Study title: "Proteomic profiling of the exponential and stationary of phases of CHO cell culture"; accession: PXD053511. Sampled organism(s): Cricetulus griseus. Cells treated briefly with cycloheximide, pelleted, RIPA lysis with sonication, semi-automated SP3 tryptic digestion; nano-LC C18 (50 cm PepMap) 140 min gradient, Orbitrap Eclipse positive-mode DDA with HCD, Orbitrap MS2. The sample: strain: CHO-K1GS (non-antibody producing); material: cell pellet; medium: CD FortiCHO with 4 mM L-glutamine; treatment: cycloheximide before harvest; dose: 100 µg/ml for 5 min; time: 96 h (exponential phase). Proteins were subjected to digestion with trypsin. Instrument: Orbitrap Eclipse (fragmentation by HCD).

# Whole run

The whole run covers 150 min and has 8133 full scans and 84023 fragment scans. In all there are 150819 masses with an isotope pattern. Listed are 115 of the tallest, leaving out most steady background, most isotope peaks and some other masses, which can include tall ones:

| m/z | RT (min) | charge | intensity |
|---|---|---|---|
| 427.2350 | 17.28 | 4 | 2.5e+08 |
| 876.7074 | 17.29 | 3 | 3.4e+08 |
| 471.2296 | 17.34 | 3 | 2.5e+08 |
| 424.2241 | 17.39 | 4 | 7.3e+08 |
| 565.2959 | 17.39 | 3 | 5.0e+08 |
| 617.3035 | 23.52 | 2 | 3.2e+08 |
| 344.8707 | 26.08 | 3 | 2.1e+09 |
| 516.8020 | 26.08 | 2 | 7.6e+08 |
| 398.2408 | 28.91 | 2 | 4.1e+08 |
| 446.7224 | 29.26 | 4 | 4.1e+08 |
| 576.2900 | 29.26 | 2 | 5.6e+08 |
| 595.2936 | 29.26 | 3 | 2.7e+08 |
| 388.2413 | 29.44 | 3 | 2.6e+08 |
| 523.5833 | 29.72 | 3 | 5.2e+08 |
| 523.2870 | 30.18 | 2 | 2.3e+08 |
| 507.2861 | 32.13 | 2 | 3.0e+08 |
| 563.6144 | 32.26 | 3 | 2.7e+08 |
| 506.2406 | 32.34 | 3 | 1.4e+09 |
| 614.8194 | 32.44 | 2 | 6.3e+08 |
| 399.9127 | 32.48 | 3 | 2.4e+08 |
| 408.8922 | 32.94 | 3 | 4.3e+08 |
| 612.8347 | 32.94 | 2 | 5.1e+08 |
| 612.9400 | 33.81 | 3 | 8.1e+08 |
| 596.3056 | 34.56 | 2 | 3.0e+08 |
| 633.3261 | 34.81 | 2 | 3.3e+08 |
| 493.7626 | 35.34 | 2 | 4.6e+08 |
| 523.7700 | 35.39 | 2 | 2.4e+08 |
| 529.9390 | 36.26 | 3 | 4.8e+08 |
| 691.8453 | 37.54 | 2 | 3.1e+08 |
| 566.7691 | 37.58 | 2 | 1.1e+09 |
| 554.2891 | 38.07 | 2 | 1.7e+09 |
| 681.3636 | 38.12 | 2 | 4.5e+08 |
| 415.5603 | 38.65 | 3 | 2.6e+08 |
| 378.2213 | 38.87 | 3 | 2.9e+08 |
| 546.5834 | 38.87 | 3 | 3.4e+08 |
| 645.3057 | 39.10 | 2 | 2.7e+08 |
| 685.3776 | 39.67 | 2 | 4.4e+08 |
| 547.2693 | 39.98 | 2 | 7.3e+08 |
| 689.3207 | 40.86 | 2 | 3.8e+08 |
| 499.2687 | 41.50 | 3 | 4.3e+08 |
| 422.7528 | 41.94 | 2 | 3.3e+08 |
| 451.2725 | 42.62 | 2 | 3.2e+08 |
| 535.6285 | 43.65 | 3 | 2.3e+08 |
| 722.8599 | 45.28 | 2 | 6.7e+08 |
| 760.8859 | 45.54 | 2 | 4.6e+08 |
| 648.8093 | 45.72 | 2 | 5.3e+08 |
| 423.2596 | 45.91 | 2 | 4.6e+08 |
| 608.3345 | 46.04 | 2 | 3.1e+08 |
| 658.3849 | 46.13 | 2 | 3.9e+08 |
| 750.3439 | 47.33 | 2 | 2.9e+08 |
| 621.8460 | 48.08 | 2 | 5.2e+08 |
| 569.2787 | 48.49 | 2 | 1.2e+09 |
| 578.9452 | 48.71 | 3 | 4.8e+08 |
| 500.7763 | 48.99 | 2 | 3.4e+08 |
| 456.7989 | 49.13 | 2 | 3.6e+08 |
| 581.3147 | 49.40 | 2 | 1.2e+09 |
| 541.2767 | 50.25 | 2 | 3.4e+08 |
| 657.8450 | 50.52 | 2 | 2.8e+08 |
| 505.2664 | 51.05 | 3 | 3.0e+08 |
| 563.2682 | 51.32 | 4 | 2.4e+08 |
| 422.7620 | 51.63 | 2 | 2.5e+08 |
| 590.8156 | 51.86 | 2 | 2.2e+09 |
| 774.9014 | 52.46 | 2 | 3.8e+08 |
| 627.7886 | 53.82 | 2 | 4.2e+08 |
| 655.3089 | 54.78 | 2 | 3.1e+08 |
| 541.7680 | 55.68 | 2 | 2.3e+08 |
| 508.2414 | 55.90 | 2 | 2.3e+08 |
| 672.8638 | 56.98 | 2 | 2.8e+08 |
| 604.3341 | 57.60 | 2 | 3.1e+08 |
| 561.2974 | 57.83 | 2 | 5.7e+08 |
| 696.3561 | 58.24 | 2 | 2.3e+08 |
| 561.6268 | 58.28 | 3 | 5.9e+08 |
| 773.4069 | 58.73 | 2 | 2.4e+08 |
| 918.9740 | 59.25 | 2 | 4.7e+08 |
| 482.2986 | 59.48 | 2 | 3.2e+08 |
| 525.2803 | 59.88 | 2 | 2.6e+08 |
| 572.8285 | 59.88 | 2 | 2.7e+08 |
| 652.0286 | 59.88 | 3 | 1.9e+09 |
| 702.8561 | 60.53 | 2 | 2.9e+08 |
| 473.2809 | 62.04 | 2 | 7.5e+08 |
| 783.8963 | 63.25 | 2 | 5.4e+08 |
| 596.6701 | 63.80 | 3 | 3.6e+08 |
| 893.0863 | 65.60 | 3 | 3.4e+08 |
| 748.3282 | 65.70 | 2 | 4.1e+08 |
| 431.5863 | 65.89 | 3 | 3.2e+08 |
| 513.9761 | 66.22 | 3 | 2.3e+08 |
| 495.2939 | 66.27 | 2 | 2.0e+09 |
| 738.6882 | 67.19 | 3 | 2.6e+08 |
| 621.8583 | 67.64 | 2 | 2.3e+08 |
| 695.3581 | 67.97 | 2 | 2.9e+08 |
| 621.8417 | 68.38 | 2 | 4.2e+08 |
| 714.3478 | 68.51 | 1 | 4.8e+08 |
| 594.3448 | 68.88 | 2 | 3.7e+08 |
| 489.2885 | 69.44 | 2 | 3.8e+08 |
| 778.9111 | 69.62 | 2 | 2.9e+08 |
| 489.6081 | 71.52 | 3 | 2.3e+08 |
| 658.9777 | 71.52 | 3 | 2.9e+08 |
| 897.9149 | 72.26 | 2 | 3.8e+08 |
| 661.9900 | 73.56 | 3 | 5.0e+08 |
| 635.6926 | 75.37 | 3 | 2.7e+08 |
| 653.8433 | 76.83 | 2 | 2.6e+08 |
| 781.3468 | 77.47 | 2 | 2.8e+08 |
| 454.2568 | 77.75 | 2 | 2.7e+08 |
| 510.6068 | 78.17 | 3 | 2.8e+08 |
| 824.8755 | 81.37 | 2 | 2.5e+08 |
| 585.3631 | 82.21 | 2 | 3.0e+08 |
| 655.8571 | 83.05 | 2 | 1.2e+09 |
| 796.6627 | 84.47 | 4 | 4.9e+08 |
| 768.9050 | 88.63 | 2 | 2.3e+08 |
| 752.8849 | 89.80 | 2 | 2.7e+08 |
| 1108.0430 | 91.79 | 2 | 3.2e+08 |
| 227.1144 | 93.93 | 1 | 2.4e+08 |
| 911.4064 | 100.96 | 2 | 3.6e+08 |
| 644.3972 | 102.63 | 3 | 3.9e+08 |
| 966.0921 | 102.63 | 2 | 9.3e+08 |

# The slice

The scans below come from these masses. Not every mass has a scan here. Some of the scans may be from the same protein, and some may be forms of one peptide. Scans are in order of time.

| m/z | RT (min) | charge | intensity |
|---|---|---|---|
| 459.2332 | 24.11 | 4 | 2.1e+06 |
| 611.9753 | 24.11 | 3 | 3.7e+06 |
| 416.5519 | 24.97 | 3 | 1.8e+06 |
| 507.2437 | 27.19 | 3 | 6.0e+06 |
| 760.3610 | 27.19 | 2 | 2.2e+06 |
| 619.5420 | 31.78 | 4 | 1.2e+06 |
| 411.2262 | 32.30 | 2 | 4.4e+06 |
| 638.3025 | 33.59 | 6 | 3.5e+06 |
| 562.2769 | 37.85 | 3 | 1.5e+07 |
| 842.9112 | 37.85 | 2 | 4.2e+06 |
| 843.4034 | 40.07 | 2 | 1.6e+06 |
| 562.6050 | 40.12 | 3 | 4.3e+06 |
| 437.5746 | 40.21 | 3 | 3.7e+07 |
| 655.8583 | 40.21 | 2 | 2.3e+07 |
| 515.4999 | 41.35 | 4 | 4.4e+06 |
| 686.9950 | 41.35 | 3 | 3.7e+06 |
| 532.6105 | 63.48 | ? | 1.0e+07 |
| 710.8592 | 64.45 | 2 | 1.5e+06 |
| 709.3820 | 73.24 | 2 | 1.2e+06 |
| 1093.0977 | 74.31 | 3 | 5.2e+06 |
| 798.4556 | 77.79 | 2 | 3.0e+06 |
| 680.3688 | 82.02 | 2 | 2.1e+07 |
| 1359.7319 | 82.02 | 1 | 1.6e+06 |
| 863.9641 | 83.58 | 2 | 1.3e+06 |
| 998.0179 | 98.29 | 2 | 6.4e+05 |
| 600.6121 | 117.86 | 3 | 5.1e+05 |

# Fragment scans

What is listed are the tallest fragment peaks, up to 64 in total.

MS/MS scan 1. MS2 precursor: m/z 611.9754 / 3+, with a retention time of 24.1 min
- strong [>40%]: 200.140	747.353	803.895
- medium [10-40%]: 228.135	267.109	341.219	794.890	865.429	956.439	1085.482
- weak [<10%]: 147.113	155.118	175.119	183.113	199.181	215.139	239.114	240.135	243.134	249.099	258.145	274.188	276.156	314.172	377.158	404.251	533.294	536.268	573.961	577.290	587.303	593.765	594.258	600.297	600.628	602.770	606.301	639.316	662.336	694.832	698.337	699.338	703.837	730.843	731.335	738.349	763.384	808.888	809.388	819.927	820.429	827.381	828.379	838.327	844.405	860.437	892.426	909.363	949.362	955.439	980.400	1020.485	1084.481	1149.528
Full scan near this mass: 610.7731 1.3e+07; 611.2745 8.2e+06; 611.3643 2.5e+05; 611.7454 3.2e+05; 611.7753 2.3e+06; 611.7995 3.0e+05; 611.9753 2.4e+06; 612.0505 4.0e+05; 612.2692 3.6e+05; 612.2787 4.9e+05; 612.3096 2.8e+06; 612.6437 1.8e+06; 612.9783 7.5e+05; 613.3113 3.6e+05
Call: NLLSEKEQETEEKEK, probability 0.99
Source protein: Endoplasmic reticulum lectin (Erlec1, G3HFL2)
What each peak is:
y13++ 803.895
a2 200.140
y12++ 747.353
b2 228.135
y13-H2O++ 794.890
b3 341.219
y10++ 639.316
y6 763.384
y9 1149.528
y11++ 703.837
y12-H2O++ 738.349
prec-NH3+++ 606.301
y7 892.426
y8 1020.485
y2-H2O 258.145
y2 276.156
y4 533.294
y14++ 860.437
y5 662.336
y3 404.251
b14++ 844.405
y14+++ 573.961
y1 147.113
b9++ 536.268
y11-H2O++ 694.832

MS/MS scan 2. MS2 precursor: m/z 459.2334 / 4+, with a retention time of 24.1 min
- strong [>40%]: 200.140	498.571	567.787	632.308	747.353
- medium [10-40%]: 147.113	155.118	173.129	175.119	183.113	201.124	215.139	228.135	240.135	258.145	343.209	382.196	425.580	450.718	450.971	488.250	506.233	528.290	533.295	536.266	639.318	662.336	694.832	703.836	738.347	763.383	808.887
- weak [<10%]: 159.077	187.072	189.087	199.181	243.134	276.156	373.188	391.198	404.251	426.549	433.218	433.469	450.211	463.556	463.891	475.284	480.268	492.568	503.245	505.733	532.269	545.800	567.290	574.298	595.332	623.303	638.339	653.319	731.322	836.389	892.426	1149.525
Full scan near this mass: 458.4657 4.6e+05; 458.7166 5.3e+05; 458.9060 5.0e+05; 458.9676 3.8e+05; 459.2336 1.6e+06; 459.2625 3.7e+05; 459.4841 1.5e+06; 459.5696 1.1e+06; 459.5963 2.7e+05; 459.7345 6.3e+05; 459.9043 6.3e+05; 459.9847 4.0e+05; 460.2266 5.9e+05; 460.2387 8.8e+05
Same neutral mass as scan 1, in a different charge state and at about the same time. Shared peaks include that scan's y4, y5, y6, y7, y9, y10++, y11++ and y12++.
Call: NLLSEKEQETEEKEK, probability 0.99
Source protein: Endoplasmic reticulum lectin (Erlec1, G3HFL2)
What each peak is:
a2 200.140
y12++ 747.353
y12+++ 498.571
internal LS-H2O 183.113
y10++ 639.318
b9++ 536.266
y11++ 703.836
y2-H2O 258.145
y6 763.383
y5 662.336
b2 228.135
y4 533.295
internal LS 201.124
y12-H2O++ 738.347
y1 147.113
internal LS-CO 173.129
y11-H2O++ 694.832
y6++ 382.196
y9 1149.525
y2 276.156
y3 404.251
y7 892.426
y10+++ 426.549
y6-H2O++ 373.188
Likely also present: KFDPMGQQTC(cam)SAHPAR (4+, m/z 458.47): y1 175.119, y3 343.209, b3 391.198, y4 480.268, b4 488.250, y6 638.339

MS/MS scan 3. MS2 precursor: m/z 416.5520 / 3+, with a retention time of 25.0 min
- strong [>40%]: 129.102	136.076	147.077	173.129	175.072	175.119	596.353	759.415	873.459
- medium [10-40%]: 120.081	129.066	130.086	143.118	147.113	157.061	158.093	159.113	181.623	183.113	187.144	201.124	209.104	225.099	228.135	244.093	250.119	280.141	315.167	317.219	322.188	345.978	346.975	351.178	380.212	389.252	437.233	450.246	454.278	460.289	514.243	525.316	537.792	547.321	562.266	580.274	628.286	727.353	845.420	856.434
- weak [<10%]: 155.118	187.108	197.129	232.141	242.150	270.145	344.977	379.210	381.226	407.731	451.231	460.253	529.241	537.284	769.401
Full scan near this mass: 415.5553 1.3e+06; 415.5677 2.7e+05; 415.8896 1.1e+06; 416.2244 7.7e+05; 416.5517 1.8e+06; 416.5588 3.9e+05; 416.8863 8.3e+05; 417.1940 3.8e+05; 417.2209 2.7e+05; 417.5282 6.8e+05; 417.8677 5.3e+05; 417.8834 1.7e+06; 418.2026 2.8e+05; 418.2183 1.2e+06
Call: SSSLNYAAHAVK, probability 0.99
Source protein: Ubiquinone biosynthesis O-methyltransferase, mitochondrial (Coq3, A0A9J7FKH8)
What each peak is:
internal SL-CO 173.129
a2 147.077
imm Y 136.076
y6 596.353
y1-H2O 129.102
y8 873.459
y7 759.415
b2 175.072
y1 147.113
y5 525.316
internal SL 201.124
y1-NH3 130.086
y4 454.278
internal AAH 280.141
internal AH 209.104
b3-H2O 244.093
y3 317.219
y8++ 437.233
b2-H2O 157.061
internal AAHA 351.178
y3++ 159.113
internal LN 228.135
y7++ 380.212
internal SLN 315.167
y8-NH3 856.434
internal SL-H2O 183.113
internal AHAV 379.210

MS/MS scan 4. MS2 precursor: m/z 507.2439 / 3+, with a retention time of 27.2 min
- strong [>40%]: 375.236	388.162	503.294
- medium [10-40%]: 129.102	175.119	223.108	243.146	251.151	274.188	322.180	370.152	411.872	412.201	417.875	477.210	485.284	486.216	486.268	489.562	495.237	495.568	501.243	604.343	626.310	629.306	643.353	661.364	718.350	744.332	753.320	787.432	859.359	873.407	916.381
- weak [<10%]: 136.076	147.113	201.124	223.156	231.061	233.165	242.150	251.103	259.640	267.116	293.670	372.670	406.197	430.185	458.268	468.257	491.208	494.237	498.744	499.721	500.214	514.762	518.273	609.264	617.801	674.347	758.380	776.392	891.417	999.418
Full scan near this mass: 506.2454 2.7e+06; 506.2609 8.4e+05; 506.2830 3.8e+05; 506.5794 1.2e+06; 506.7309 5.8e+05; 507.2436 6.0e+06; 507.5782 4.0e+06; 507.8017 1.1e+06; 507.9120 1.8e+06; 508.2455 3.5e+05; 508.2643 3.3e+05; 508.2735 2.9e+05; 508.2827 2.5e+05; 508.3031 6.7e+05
Call: SYHLQDDGTQTVR, probability 0.99
Source protein: Endoplasmic reticulum lectin (Erlec1, G3HFL2)
What each peak is:
y4 503.294
y3 375.236
b3 388.162
b4 501.243
y4-NH3 486.268
a2 223.108
y1 175.119
y6 661.364
b8 916.381
y2 274.188
b5 629.306
y5 604.343
b6 744.332
y4-H2O 485.284
b7 859.359
y4-H2O++ 243.146
y6-H2O 643.353
internal HL 251.151
y6-H2O++ 322.180
b3-H2O 370.152
y8-H2O 873.407
y11-H2O++ 626.310
b9-H2O 999.418
imm Y 136.076
b2 251.103
b9-H2O++ 500.214
internal HLQD 494.237
y7-H2O 758.380
y7 776.392
y8 891.417
internal DD 231.061
b7++ 430.185
y5-H2O++ 293.670
internal HL-CO 223.156
b6++ 372.670
internal TV 201.124
internal LQ 242.150

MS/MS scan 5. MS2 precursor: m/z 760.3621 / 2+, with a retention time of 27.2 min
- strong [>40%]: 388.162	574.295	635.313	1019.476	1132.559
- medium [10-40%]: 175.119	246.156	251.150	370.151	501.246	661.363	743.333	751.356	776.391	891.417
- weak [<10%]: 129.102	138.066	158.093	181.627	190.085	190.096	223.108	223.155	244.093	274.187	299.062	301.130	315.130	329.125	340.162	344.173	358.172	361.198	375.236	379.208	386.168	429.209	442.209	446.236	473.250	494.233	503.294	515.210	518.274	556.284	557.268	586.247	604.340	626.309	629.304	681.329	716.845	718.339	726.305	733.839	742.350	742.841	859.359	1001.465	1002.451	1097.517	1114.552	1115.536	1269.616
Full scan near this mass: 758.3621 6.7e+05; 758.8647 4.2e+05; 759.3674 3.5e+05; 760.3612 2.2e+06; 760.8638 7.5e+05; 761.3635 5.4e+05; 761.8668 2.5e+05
The same neutral mass as scan 4, at another charge and at about the same time. Shared peaks include that scan's y1, y2, y3, y4, y5, y6, y7 and y8.
Call: SYHLQDDGTQTVR, probability 0.99
Source protein: Endoplasmic reticulum lectin (Erlec1, G3HFL2)
What each peak is:
y11++ 635.313
y9 1019.476
b3 388.162
y10 1132.559
y8 891.417
y1 175.119
y6 661.363
b4 501.246
b3-H2O 370.151
y7 776.391
internal HL 251.150
prec-H2O++ 751.356
y9-NH3 1002.451
b5 629.304
internal HL-CO 223.155
y11 1269.616
y9-H2O 1001.465
y12++ 716.845
a2 223.108
b7 859.359
y11-H2O++ 626.309
a4 473.250
y3 375.236
y2 274.187
internal YH 301.130
internal QD 244.093
internal HLQ 379.208
y10-NH3 1115.536
y10-H2O 1114.552
y4 503.294
y5 604.340
y1-NH3 158.093
internal HLQD 494.233

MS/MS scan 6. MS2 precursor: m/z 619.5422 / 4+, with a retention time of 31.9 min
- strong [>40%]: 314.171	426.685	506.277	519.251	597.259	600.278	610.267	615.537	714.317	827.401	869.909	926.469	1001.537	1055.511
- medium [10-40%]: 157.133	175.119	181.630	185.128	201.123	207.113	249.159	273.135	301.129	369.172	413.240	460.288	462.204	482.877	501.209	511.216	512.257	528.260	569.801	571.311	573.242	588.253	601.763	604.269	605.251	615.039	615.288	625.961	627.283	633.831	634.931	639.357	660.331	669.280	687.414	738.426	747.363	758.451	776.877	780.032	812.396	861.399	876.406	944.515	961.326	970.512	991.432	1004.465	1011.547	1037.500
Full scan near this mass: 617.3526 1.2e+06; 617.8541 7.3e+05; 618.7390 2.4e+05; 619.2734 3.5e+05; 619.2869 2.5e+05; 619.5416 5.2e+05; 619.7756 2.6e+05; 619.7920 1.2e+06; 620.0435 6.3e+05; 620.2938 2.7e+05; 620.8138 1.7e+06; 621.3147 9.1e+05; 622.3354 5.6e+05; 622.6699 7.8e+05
Call: HYEAVHDAGNDAGHGGEANLALTR, probability 0.99
Source protein: Early endosome antigen 1 (LOC100758601, A0A8C2LK40)
What each peak is:
y10 1001.537
b7++ 426.685
prec-NH3++++ isotope 615.537
b5 600.278
y18++ 869.909
y17++ 812.396
prec-NH3++++ 615.288
y1 175.119
b11++ 605.251
b17+++ 573.242
b6++ 369.172
b13++ 669.280
y23+++ 780.032
y16++ 776.877
y13++ 633.831
b2 301.129
y7 758.451
b8++ 462.204
prec-H2O++++ 615.039
y4 460.288
y11++ 569.801
y9 944.515
b19+++ 634.931
y19+++ 625.961
a2 273.135
y6 687.414
b15+++ 511.216
y18-NH3++ 861.399
b4 501.209

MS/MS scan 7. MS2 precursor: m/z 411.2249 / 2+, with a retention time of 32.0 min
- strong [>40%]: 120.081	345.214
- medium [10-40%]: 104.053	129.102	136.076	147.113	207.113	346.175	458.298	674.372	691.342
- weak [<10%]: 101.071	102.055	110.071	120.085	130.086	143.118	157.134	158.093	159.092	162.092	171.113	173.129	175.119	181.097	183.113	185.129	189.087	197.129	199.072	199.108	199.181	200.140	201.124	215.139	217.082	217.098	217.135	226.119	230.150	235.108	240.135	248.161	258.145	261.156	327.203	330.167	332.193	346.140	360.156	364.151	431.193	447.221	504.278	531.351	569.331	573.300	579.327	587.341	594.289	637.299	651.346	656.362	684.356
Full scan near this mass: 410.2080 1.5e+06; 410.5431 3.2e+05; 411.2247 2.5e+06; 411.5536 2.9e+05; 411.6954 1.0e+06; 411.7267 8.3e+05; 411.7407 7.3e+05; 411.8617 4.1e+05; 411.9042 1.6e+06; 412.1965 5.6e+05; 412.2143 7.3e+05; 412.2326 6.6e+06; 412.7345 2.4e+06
Call: FSEIPTK, probability 0.99
Source protein: Endoplasmic reticulum lectin (Erlec1, G3HFL2)
What each peak is:
imm F 120.081
y3 345.214
y6 674.372
y1-H2O 129.102
a2 207.113
y1 147.113
y4 458.298
y5 587.341
y2 248.161
b2 235.108
y3-H2O 327.203
y1-NH3 130.086
internal PT 199.108
internal SE 217.082
b3-H2O 346.140
b2-H2O 217.098
imm E 102.055
y5-H2O 569.331
internal PT-H2O 181.097
internal PT-CO 171.113
y6-H2O 656.362
y2-H2O 230.150
b3 364.151
internal SE-H2O 199.072
internal SEI 330.167
internal SE-CO 189.087

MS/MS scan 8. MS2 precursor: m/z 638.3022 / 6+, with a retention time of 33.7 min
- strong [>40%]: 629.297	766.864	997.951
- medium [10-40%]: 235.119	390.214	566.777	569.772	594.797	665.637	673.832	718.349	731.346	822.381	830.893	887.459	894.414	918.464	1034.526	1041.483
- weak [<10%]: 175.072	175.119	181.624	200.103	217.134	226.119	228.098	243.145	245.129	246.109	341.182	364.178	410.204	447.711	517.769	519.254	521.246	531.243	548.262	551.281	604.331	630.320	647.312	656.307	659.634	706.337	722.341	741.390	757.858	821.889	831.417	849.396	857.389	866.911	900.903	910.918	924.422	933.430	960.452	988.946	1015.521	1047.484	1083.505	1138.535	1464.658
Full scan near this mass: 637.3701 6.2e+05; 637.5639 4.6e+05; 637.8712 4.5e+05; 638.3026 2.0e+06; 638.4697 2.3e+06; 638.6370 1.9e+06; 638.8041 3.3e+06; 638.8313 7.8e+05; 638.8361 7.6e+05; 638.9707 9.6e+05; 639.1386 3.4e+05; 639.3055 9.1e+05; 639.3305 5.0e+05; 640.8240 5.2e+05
Call: SSAQEHPEPTESALKGDTEVAQADASSSSSVHEEAKK, probability 0.90
Source protein: Ubiquinone biosynthesis O-methyltransferase, mitochondrial (Coq3, A0A9J7FKH8)
What each peak is:
b19++ 997.951
y15++ 766.864
y14++ 731.346
internal HP 235.119
y13++ 673.832
y16-NH3++ 822.381
y16++ 830.893
b19+++ 665.637
y11++ 594.797
b20++ 1047.484
internal AQ 200.103
b19-H2O++ 988.946
b18++ 933.430
y6 741.390
b14 1464.658
b18-H2O++ 924.422
b21+++ 722.341
y15-H2O++ 757.858
b3 246.109
y10++ 551.281
b2 175.072
b3-H2O 228.098
y16-H2O++ 821.889
y5 604.331

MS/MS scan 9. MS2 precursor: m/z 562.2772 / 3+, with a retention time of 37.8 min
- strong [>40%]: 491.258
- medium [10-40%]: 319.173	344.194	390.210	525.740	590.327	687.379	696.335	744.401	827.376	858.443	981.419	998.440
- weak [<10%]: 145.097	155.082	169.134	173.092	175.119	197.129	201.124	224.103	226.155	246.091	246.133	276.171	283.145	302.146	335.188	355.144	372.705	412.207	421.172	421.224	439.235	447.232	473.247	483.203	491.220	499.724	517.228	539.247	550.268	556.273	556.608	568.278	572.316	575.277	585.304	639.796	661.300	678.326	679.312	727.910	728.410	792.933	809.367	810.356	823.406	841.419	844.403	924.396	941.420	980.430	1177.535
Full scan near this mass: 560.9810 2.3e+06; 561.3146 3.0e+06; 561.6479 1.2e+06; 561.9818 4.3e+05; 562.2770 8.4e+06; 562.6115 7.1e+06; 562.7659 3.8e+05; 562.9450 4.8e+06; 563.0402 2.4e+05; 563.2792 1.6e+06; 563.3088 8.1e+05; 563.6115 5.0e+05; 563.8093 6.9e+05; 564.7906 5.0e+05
Call: KFYEQMNGPVTAGSR, probability 0.99
Source protein: Elongation factor 1-delta (A0A8C2QHY8)
What each peak is:
y5 491.258
y4 390.210
y7 687.379
y3 319.173
y6 590.327
y8 744.401
y7++ 344.194
b8 998.440
b5 696.335
b6 827.376
y9 858.443
b8-NH3 981.419
internal PV-CO 169.134
b8++ 499.724
b4 568.278
b8-H2O 980.430
b3 439.235
b5-NH3 679.312
b5-H2O 678.326
b4-H2O 550.268
y1 175.119
b7 941.420
internal PV 197.129
b2 276.171
internal YEQ 421.172
b10-NH3 1177.535
internal GP 155.082
y7-H2O++ 335.188
y5++ 246.133
prec-H2O+++ isotope 556.608
y9-NH3 841.419
prec-H2O+++ 556.273
b6-NH3 810.356
y3-NH3 302.146
b6-H2O 809.367
b3-H2O 421.224
b9-H2O++ 539.247
y5-H2O 473.247
internal TA-CO 145.097
internal TA 173.092
b11-NH3++ 639.796
internal VT 201.124
b7-NH3 924.396
y6-H2O 572.316
internal MN 246.091
y8++ 372.705

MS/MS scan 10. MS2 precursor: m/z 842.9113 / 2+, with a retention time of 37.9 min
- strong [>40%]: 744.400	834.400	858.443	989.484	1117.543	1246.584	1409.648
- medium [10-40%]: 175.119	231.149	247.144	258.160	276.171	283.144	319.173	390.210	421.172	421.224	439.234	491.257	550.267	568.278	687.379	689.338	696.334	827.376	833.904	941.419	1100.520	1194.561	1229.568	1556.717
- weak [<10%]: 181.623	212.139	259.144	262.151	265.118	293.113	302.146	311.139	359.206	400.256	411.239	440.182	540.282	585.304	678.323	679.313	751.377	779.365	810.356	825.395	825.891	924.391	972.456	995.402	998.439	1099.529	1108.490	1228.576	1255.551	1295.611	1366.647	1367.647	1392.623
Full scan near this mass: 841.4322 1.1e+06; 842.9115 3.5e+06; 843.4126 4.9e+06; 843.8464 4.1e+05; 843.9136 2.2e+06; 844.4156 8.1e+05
The same neutral mass as scan 9, at another charge and at about the same time. The peaks in common include scan 9's b8, y1, y3, y4, y5, y7, y8 and y9.
Call: KFYEQMNGPVTAGSR, probability 0.99
Source protein: Elongation factor 1-delta (A0A8C2QHY8)
What each peak is:
y9 858.443
y8 744.400
y10 989.484
y13 1409.648
y11 1117.543
prec-NH3++ 834.400
y12 1246.584
y5 491.257
y14 1556.717
y7 687.379
y3 319.173
y4 390.210
b2 276.171
prec-H2O++ 833.904
b3 439.234
y11-NH3 1100.520
b4 568.278
b6 827.376
b3-H2O 421.224
b4-H2O 550.267
y1 175.119
internal FY-CO 283.144
internal YEQ 421.172
b7 941.419
b10 1194.561
b2-H2O 258.160
b5 696.334
y12-NH3 1229.568
b5-NH3 679.313
internal FY 311.139
internal FYE 440.182
internal YE 293.113
y11-H2O 1099.529
b7-NH3 924.391
b8 998.439
y13-NH3 1392.623
y12-H2O 1228.576
b11 1295.611
b2-NH3 259.144
a3 411.239
b5-H2O 678.323
y2 262.151
b6-NH3 810.356
b12 isotope 1367.647
y3-NH3 302.146
y10-NH3 972.456
a4 540.282
b12 1366.647
internal YE-CO 265.118

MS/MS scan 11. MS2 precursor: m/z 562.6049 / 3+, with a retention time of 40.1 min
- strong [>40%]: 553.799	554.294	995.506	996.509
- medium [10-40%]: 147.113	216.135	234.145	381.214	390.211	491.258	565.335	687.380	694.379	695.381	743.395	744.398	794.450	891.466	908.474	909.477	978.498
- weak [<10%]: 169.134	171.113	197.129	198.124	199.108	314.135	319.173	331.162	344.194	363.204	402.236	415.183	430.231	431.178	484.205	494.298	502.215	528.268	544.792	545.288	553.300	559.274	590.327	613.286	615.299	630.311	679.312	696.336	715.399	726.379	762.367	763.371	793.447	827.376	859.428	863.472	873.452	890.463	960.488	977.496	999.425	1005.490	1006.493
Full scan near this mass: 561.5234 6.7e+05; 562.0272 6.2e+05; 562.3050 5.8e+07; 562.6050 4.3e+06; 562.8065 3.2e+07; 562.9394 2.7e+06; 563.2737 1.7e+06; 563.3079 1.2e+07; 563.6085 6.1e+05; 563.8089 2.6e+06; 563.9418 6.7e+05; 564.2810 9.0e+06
Relative to scan 9, the neutral mass is about 0.98 Da heavier. Recurring here: scan 9's b6, y3, y4, y5, y6, y7, y7++ and y8. Moved by the same mass: scan 9's b8 to 999.425, y9 to 859.428.
Call: KFYEQMN(deam)GPVTAGSR, probability 0.99
Source protein: Elongation factor 1-delta (A0A8C2QHY8)
What each peak is:
y5 491.258
y8 744.398
y4 390.211
y7 687.380
y7++ 344.194
b8 999.425
y3 319.173
y6 590.327
y9 859.428
b5 696.336
b6 827.376
b5-NH3 679.312

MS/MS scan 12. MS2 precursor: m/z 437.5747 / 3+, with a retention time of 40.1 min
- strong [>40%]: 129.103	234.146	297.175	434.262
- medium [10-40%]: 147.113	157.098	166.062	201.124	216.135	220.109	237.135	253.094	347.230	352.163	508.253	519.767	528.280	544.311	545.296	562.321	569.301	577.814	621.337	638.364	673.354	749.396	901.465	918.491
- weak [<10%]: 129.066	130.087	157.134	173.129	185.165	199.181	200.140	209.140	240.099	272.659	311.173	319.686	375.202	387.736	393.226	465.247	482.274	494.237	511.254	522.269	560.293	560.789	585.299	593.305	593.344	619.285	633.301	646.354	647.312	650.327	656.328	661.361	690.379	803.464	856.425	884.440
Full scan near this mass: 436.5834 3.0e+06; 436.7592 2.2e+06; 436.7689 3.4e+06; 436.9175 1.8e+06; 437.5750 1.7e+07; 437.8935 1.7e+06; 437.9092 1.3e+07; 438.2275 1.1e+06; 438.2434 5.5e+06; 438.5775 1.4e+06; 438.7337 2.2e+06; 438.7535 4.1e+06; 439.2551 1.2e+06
Call: GVVHDLQQSISK, probability 0.99
Source protein: Elongation factor 1-delta (A0A8C2QHY8)
What each peak is:
a2 129.103
y2 234.146
y4 434.262
internal VH 237.135
b6 621.337
b5 508.253
y5 562.321
y5-NH3 545.296
y9++ 528.280
internal VHD 352.163
y9-NH3++ 519.767
y1 147.113
b2 157.098
y8 918.491
y10-NH3++ 569.301
y8-NH3 901.465
b7 749.396
internal HD 253.094
y10++ 577.814
y3 347.230
y6-NH3 673.354
y2-H2O 216.135
y5-H2O 544.311
internal SI 201.124
internal SI-CO 173.129
b6++ 311.173
y1-NH3 130.087
internal VH-CO 209.140
a6 593.344
internal VHDL 465.247
b7++ 375.202
b4 393.226
y6 690.379
internal HDLQ 494.237
y5-H2O++ 272.659
y7 803.464

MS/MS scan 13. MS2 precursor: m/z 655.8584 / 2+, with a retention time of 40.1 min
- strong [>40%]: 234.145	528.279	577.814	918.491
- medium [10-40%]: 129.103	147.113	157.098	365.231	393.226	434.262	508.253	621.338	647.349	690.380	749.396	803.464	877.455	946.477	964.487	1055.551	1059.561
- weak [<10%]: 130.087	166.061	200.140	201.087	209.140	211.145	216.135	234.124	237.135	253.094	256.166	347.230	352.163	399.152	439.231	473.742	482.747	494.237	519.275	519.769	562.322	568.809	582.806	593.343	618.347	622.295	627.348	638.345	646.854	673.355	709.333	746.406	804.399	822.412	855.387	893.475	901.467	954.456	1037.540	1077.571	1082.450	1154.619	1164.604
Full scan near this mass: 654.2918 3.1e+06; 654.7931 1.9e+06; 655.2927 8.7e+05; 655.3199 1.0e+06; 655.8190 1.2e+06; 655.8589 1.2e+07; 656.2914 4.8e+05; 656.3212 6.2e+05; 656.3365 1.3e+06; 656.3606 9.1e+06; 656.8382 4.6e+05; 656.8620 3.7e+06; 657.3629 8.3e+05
The same neutral mass as scan 12, in a different charge state and at about the same time. The peaks in common include that scan's y3, y4, y5, y6, y7, y8, y9++ and y10++.
Call: GVVHDLQQSISK, probability 0.99
Source protein: Elongation factor 1-delta (A0A8C2QHY8)
What each peak is:
y9++ 528.279
y8 918.491
y10++ 577.814
y2 234.145
y9 1055.551
y7 803.464
a2 129.103
b4 393.226
b5 508.253
b9 964.487
y4 434.262
b7 749.396
y1 147.113
b9-H2O 946.477
a4 365.231
b2 157.098
b8 877.455
b10-H2O 1059.561
prec-NH3++ 647.349
y6 690.380
b6 621.338
prec-H2O++ 646.854
b9-H2O++ 473.742
y5 562.322
internal VH 237.135
internal HD 253.094
b10 1077.571
y2-H2O 216.135
y3 347.230
y10 1154.619
internal VHD 352.163
b9++ 482.747
y1-NH3 130.087
y9-H2O++ 519.275
y11-H2O++ 618.347
b3 256.166
b11 1164.604
b8++ 439.231
internal VH-CO 209.140
y6-NH3 673.355
b11++ 582.806
y9-NH3++ 519.769
y11++ 627.348
y10-H2O++ 568.809
y8-NH3 901.467
internal HDLQ 494.237
a6 593.343
y9-H2O 1037.540

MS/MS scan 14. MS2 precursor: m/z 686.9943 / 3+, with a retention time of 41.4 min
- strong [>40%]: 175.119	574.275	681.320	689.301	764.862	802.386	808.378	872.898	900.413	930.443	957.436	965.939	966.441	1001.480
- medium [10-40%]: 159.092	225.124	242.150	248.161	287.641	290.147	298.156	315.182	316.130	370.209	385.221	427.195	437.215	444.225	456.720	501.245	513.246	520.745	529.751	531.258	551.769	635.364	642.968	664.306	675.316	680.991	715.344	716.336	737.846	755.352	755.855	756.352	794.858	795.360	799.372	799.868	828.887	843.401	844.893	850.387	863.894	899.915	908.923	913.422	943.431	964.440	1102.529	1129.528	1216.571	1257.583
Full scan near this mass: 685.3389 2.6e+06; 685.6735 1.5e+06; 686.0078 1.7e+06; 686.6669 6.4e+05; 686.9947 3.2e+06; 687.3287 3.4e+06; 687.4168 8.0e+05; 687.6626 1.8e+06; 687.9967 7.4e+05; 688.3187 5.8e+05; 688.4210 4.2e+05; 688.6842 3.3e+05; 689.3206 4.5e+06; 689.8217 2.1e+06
Call: KWESPSQNTAQLDHFDR, probability 0.99
Source protein: cAMP-dependent protein kinase catalytic subunit alpha (PRKACA, P25321)
What each peak is:
y13++ 764.862
y7 930.443
y4 574.275
y6 802.386
y8 1001.480
y5 689.301
y14++ 808.378
y16++ isotope 966.441
prec-NH3+++ 681.320
y1 175.119
y16++ 965.939
y15++ 872.898
b8 957.436
internal QL 242.150
y13-NH3++ 756.352
y9 1102.529
b4 531.258
y10 1216.571
b7 843.401
y13-H2O++ 755.855
y3 437.215
b2-NH3 298.156
b9++ 529.751
b9-H2O++ 520.745
b3 444.225
y15-H2O++ 863.894
y4++ 287.641
b10 1129.528
y14-NH3++ 799.868
imm W 159.092
prec-H2O+++ 680.991
y7-NH3 913.422
y12++ 716.336
y9++ 551.769
y2 290.147
y8++ 501.245
b11 1257.583
b4-H2O 513.246
internal WE 316.130
b2 315.182
y14-H2O++ 799.372
y11-NH3++ 664.306
y7-H2O++ 456.720
b6 715.344
b3-NH3 427.195

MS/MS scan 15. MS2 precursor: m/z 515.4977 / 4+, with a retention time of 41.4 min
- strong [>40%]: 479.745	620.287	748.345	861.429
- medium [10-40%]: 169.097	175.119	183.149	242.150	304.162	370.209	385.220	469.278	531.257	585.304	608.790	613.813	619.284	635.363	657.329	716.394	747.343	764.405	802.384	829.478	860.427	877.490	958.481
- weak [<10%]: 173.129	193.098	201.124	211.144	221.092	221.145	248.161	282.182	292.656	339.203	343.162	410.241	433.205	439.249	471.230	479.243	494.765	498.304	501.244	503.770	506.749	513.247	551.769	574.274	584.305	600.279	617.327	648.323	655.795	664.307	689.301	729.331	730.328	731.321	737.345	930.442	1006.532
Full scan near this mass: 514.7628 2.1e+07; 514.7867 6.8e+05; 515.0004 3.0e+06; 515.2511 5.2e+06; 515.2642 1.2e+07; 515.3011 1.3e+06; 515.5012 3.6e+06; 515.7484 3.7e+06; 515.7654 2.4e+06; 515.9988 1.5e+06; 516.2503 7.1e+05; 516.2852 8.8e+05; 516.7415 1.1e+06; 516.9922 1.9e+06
Same neutral mass as scan 14, at another charge and at about the same time. The peaks in common include that scan's b4, y1, y4, y5, y6, y7, y8++ and y9++.
Call: KWESPSQNTAQLDHFDR, probability 0.99
Source protein: cAMP-dependent protein kinase catalytic subunit alpha (PRKACA, P25321)
What each peak is:
b11-H2O++ 620.287
b4 531.257
y10++ 608.790
y1 175.119
y6 802.384
y8++ 501.244
y4 574.274
b4-H2O 513.247
y5 689.301
y9++ 551.769
y10-NH3++ 600.279
y7 930.442
y11-NH3++ 664.307
Likely also present: IQQVDC(cam)SGYELEHLHTK (4+, m/z 515.00): b2 242.150, y2 248.161, b3 370.209, y3 385.220, b4 469.278, y4 498.304, b5 584.305, y5 635.363, y6 764.405, y7 877.490, y8 1006.532

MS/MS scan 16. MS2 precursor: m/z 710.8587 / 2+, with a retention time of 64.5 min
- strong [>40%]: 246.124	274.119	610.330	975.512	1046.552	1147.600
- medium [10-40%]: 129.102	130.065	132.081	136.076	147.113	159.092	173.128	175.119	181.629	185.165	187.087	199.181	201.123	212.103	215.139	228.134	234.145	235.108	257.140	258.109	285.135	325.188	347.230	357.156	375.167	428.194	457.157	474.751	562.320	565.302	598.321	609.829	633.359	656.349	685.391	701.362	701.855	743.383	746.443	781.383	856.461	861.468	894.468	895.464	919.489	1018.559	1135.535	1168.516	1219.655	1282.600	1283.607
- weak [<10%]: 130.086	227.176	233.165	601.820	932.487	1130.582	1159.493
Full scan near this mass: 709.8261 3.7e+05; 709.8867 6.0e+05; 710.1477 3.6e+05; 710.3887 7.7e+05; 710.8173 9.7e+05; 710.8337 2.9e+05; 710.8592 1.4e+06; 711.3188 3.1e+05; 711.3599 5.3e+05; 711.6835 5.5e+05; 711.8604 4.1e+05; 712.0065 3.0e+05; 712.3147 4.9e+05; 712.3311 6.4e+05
Call: SWTANDLASQISK, probability 0.99
Source protein: H-2 class I histocompatibility antigen, D-37 alpha chain (I79_013171, G3HQR5)
What each peak is:
y11 1147.600
b2 274.119
a2 246.124
y10 1046.552
y9 975.512
y6 633.359
y7 746.443
y5 562.320
prec-H2O++ 701.855
y8 861.468
internal IS-CO 173.128
y2 234.145
y1-H2O 129.102
imm W 159.092
y11-H2O++ 565.302
y1 147.113
y3 347.230
b3 375.167
internal IS 201.123
b3-H2O 357.156
b4-H2O 428.194
y1-NH3 130.086

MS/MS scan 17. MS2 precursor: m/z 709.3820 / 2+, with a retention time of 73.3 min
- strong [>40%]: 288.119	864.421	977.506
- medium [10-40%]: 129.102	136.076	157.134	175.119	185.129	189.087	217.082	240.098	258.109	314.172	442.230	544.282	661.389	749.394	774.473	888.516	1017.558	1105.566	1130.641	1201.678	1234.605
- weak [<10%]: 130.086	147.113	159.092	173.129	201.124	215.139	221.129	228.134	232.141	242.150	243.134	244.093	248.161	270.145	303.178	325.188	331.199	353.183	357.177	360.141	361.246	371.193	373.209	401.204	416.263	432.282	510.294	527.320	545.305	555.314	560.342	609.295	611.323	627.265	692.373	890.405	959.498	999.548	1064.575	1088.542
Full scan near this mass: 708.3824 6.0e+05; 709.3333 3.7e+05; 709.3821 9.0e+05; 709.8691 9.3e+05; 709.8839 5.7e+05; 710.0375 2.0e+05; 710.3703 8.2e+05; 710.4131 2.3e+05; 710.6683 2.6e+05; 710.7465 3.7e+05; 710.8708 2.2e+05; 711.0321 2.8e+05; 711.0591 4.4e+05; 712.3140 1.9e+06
Call: SEALENITQALTK, probability 0.99
Source protein: Early endosome antigen 1 (LOC100758601, A0A8C2LK40)
What each peak is:
b3 288.119
y9 1017.558
y6 661.389
b2 217.082
y8 888.516
y1-H2O 129.102
y10 1130.641
a2 189.087
internal EAL 314.172
y11 1201.678
y7 774.473
y1 147.113
y2 248.161
y4 432.282
b4 401.204
y5 560.342
a4 373.209
y6++ 331.199
internal LEN 357.177
y3 361.246
y1-NH3 130.086
b6-NH3 627.265
y9-H2O 999.548

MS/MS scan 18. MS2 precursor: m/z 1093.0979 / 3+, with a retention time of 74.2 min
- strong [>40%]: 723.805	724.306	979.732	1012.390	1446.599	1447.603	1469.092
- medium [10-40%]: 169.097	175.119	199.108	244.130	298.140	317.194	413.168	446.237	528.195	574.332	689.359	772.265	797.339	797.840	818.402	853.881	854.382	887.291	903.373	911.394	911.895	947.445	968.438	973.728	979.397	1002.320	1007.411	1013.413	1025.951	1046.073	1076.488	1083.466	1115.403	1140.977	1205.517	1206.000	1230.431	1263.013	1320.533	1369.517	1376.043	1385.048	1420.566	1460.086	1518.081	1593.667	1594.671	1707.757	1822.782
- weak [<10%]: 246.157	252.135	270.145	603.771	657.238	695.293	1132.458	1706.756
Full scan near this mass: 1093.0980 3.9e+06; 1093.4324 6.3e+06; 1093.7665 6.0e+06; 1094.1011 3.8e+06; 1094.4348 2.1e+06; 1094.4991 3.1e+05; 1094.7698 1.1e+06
Call: AATPAEDDEDDDIDLFGS(ph)DEEEEDKEAAR, probability 0.98
Source protein: Elongation factor 1-delta (A0A8C2QHY8)
What each peak is:
y13-H3PO4 isotope 1447.603
y13-H3PO4 1446.599
y13-H3PO4++ isotope 724.306
y13-H3PO4++ 723.805
y14-H3PO4++ isotope 797.840
y5 574.332
y14-H3PO4 isotope 1594.671
y14-H3PO4++ 797.339
b3 244.130
y15-H3PO4++ isotope 854.382
y14-H3PO4 1593.667
internal PAED 413.168
y3 317.194
internal PAE 298.140
y16-H3PO4++ isotope 911.895
y1 175.119
internal PAEDD 528.195
y15-H3PO4++ 853.881
y6 689.359
y8 947.445
y4 446.237
y7 818.402
y9 1076.488
y15-H3PO4 isotope 1707.757
y16-H3PO4++ 911.394
internal ATP 270.145
internal PAEDDE 657.238
y12-H3PO4++ 695.293
internal ATP-H2O 252.135
y2 246.157
y15-H3PO4 1706.756

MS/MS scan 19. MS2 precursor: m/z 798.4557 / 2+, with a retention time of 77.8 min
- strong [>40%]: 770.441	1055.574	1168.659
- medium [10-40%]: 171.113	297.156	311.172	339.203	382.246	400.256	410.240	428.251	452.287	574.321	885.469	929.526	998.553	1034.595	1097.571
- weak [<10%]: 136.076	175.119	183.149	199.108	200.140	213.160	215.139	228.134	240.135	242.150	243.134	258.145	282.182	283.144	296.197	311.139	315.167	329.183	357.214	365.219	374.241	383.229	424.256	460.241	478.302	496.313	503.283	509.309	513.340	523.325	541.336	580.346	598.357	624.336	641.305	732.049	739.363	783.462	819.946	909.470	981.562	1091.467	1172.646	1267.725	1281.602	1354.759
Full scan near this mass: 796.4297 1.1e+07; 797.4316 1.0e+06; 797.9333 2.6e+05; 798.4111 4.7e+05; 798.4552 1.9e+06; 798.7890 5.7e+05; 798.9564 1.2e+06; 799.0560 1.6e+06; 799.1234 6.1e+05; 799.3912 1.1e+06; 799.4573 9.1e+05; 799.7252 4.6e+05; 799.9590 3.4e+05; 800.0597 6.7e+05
Call: LGASVIGIDPVAENIK, probability 0.99
Source protein: Ubiquinone biosynthesis O-methyltransferase, mitochondrial (Coq3, A0A9J7FKH8)
What each peak is:
y10 1055.574
y11 1168.659
y7 770.441
y8 885.469
b5-H2O 410.240
b5 428.251
a5 400.256
y9 998.553
b4-H2O 311.172
y5 574.321
b2 171.113
internal GASV 315.167
y12 1267.725
b3 242.150
b4 329.183
b6-H2O 523.325
y3 374.241
internal NI 228.134
b6 541.336
a6 513.340
y4 503.283
internal NI-CO 200.140
y3-NH3 357.214
internal PVAENI 624.336
internal ASV-H2O 240.135
internal VI 213.160
b7-H2O 580.346
internal ASV 258.145
b7 598.357
y13 1354.759

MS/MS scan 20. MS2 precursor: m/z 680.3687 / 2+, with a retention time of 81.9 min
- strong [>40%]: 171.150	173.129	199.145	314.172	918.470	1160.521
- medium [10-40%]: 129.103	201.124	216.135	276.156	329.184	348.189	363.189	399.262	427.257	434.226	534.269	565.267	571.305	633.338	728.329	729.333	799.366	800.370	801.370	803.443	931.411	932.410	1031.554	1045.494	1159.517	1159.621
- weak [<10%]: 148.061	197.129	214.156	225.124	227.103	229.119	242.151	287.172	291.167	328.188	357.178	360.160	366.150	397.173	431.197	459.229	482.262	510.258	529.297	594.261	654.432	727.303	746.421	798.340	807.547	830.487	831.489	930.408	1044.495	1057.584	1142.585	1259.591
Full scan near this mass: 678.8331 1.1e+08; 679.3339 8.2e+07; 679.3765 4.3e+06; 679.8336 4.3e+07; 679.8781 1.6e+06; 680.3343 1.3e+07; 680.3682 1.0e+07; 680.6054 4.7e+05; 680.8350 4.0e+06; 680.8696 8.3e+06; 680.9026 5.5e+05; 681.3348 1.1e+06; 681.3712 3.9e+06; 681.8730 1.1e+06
Call: SIQLDGLVWGGSK, probability 0.99
Source protein: Elongation factor 1-delta (A0A8C2QHY8)
What each peak is:
a2 173.129
y9 918.470
y11-H2O++ 571.305
y10 1031.554
y5 534.269
b3 329.184
y8 803.443
b2 201.124
y6 633.338
y1-H2O 129.103
y4 348.189
y2-H2O 216.135
y11 1159.621
y11-NH3 1142.585
internal QLD 357.178
y7 746.421
y3 291.167
Likely also present: VVDLMAYMASKE (2+, m/z 678.83): y1 148.061, b2 199.145, y2 276.156, b3 314.172, y3 363.189, b4 427.257, y4 434.226, y5 565.267, y6 728.329, y7 799.366, y8 930.408

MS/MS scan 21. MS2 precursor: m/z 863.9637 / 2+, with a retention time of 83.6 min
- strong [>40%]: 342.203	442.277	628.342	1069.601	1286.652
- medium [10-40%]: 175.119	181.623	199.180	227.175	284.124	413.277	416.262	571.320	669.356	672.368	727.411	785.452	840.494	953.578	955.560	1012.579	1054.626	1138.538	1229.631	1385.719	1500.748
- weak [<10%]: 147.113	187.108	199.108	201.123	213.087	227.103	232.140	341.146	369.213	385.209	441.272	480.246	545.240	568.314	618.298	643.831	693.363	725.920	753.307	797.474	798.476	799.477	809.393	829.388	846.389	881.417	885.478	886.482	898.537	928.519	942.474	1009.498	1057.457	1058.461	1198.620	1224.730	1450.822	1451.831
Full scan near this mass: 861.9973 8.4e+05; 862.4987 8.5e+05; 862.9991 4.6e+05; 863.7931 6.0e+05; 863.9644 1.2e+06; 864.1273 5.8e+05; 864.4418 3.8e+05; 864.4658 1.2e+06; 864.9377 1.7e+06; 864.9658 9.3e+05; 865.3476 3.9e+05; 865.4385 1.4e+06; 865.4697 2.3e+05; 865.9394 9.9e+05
Call: IIDVGC(cam)GGGLLTEPLGR, probability 0.99
Source protein: Ubiquinone biosynthesis O-methyltransferase, mitochondrial (Coq3, A0A9J7FKH8)
What each peak is:
y13 1286.652
y4 442.277
b3 342.203
y11 1069.601
y6 672.368
y7 785.452
y15 1500.748
a2 199.180
y12 1229.631
y1 175.119
y10 1012.579
b2 227.175
y5 571.320
y14 1385.719
y9 955.560
a4 413.277
y2 232.140
b9 829.388
y8 898.537
internal EP 227.103
b10 942.474
internal IDVG 385.209
y13++ 643.831
y14++ 693.363
b4 441.272
internal EP-CO 199.108

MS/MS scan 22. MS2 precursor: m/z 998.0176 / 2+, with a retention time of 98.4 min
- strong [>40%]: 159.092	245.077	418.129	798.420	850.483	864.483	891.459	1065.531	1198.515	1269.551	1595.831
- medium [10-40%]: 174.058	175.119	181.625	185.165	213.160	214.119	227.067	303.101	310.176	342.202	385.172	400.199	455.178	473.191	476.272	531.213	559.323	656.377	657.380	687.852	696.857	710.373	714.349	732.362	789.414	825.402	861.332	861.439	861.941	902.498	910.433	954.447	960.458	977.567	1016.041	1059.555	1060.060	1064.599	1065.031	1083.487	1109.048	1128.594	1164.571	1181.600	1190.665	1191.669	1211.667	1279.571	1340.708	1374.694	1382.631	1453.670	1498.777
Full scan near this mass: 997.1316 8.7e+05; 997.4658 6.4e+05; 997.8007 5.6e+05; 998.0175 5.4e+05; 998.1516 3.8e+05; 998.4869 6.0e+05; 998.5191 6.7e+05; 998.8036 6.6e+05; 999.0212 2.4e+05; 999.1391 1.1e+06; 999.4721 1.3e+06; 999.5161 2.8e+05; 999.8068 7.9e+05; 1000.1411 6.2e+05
Call: VNWPGTEFSLPTSGVLYK, probability 0.99
Source protein: Endoplasmic reticulum lectin (Erlec1, G3HFL2)
What each peak is:
y8 864.483
y15++ 798.420
y15 1595.831
y16++ 891.459
imm W 159.092
b2 214.119
y11 1211.667
y10 1064.599
y9 977.567
y14 1498.777
y12 1340.708
internal PGTE 385.172
y2 310.176
b3 400.199
y15-H2O++ 789.414
Likely also present: VLEVAKDFPEYTFAIADEEDYATEVK (3+, m/z 998.16): b2 213.160, b3 342.202, y4 476.272, y6 710.373, y7 825.402, b8 902.498, y8 954.447, y9 1083.487, b10 1128.594, y10 1198.515, y11 1269.551, y12 1382.631, y13 1453.670

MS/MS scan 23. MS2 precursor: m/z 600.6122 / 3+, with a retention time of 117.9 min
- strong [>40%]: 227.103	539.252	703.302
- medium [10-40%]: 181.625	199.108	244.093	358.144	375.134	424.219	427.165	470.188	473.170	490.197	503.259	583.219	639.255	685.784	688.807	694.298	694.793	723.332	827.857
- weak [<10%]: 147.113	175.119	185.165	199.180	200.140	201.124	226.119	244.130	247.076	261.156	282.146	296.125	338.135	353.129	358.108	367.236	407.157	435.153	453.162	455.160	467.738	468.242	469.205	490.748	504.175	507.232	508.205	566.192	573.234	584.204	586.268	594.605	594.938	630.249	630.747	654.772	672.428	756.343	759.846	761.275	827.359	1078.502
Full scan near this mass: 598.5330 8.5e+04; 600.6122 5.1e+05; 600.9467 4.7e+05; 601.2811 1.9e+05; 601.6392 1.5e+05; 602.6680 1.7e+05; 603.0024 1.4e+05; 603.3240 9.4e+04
Call: unassigned

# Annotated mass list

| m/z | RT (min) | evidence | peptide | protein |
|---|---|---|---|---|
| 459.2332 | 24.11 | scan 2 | NLLSEKEQETEEKEK | Erlec1 |
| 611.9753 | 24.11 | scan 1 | NLLSEKEQETEEKEK | Erlec1 |
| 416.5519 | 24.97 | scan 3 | SSSLNYAAHAVK | Coq3 |
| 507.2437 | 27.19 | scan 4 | SYHLQDDGTQTVR | Erlec1 |
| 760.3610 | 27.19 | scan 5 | SYHLQDDGTQTVR | Erlec1 |
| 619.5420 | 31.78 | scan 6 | HYEAVHDAGNDAGHGGEANLALTR | Early endosome antigen 1 (A0A8C2LK40) |
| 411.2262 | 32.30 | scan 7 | FSEIPTK | Erlec1 |
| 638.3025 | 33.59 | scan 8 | SSAQEHPEPTESALKGDTEVAQADASSSSSVHEEAKK | Coq3 |
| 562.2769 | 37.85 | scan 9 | KFYEQMNGPVTAGSR | Elongation factor 1-delta (A0A8C2QHY8) |
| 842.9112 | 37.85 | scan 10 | KFYEQMNGPVTAGSR | Elongation factor 1-delta (A0A8C2QHY8) |
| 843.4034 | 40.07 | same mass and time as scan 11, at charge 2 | KFYEQMN(deam)GPVTAGSR | Elongation factor 1-delta (A0A8C2QHY8) |
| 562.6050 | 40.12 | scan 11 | KFYEQMN(deam)GPVTAGSR | Elongation factor 1-delta (A0A8C2QHY8) |
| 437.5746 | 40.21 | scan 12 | GVVHDLQQSISK | Elongation factor 1-delta (A0A8C2QHY8) |
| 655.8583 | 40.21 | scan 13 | GVVHDLQQSISK | Elongation factor 1-delta (A0A8C2QHY8) |
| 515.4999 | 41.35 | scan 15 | KWESPSQNTAQLDHFDR | PRKACA |
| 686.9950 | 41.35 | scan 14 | KWESPSQNTAQLDHFDR | PRKACA |
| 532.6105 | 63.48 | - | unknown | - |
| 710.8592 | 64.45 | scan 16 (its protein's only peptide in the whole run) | SWTANDLASQISK | H-2 class I histocompatibility antigen, D-37 alpha chain (G3HQR5) (rests on one peptide) |
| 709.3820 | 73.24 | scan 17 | SEALENITQALTK | Early endosome antigen 1 (A0A8C2LK40) |
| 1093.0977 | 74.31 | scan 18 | AATPAEDDEDDDIDLFGS(ph)DEEEEDKEAAR | Elongation factor 1-delta (A0A8C2QHY8) |
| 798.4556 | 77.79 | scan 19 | LGASVIGIDPVAENIK | Coq3 |
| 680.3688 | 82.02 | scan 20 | SIQLDGLVWGGSK | Elongation factor 1-delta (A0A8C2QHY8) |
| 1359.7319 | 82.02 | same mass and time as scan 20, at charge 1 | SIQLDGLVWGGSK | Elongation factor 1-delta (A0A8C2QHY8) |
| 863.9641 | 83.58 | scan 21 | IIDVGC(cam)GGGLLTEPLGR | Coq3 |
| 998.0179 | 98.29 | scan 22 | VNWPGTEFSLPTSGVLYK | Erlec1 |
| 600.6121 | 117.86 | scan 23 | unknown | - |

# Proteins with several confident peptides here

- Scans 1, 2, 4, 5, 7 and 22: 4 peptides of Endoplasmic reticulum lectin (Erlec1, G3HFL2). These scans cover residues 45-62, 158-179 and 397-409 of its 483 residues.
- Scans 3, 8, 19 and 21: 4 peptides of Ubiquinone biosynthesis O-methyltransferase, mitochondrial (Coq3, A0A9J7FKH8). These scans cover residues 152-184 and 323-371 of its 371 residues.
- Scans 6 and 17: 2 peptides of Early endosome antigen 1 (LOC100758601, A0A8C2LK40). These scans cover residues 59-82 and 792-804 of its 1411 residues.
- Scans 9, 10, 11, 12, 13, 18 and 20: 4 peptides of Elongation factor 1-delta (A0A8C2QHY8). These scans cover residues 392-406, 464-475, 513-541 and 588-600 of its 649 residues.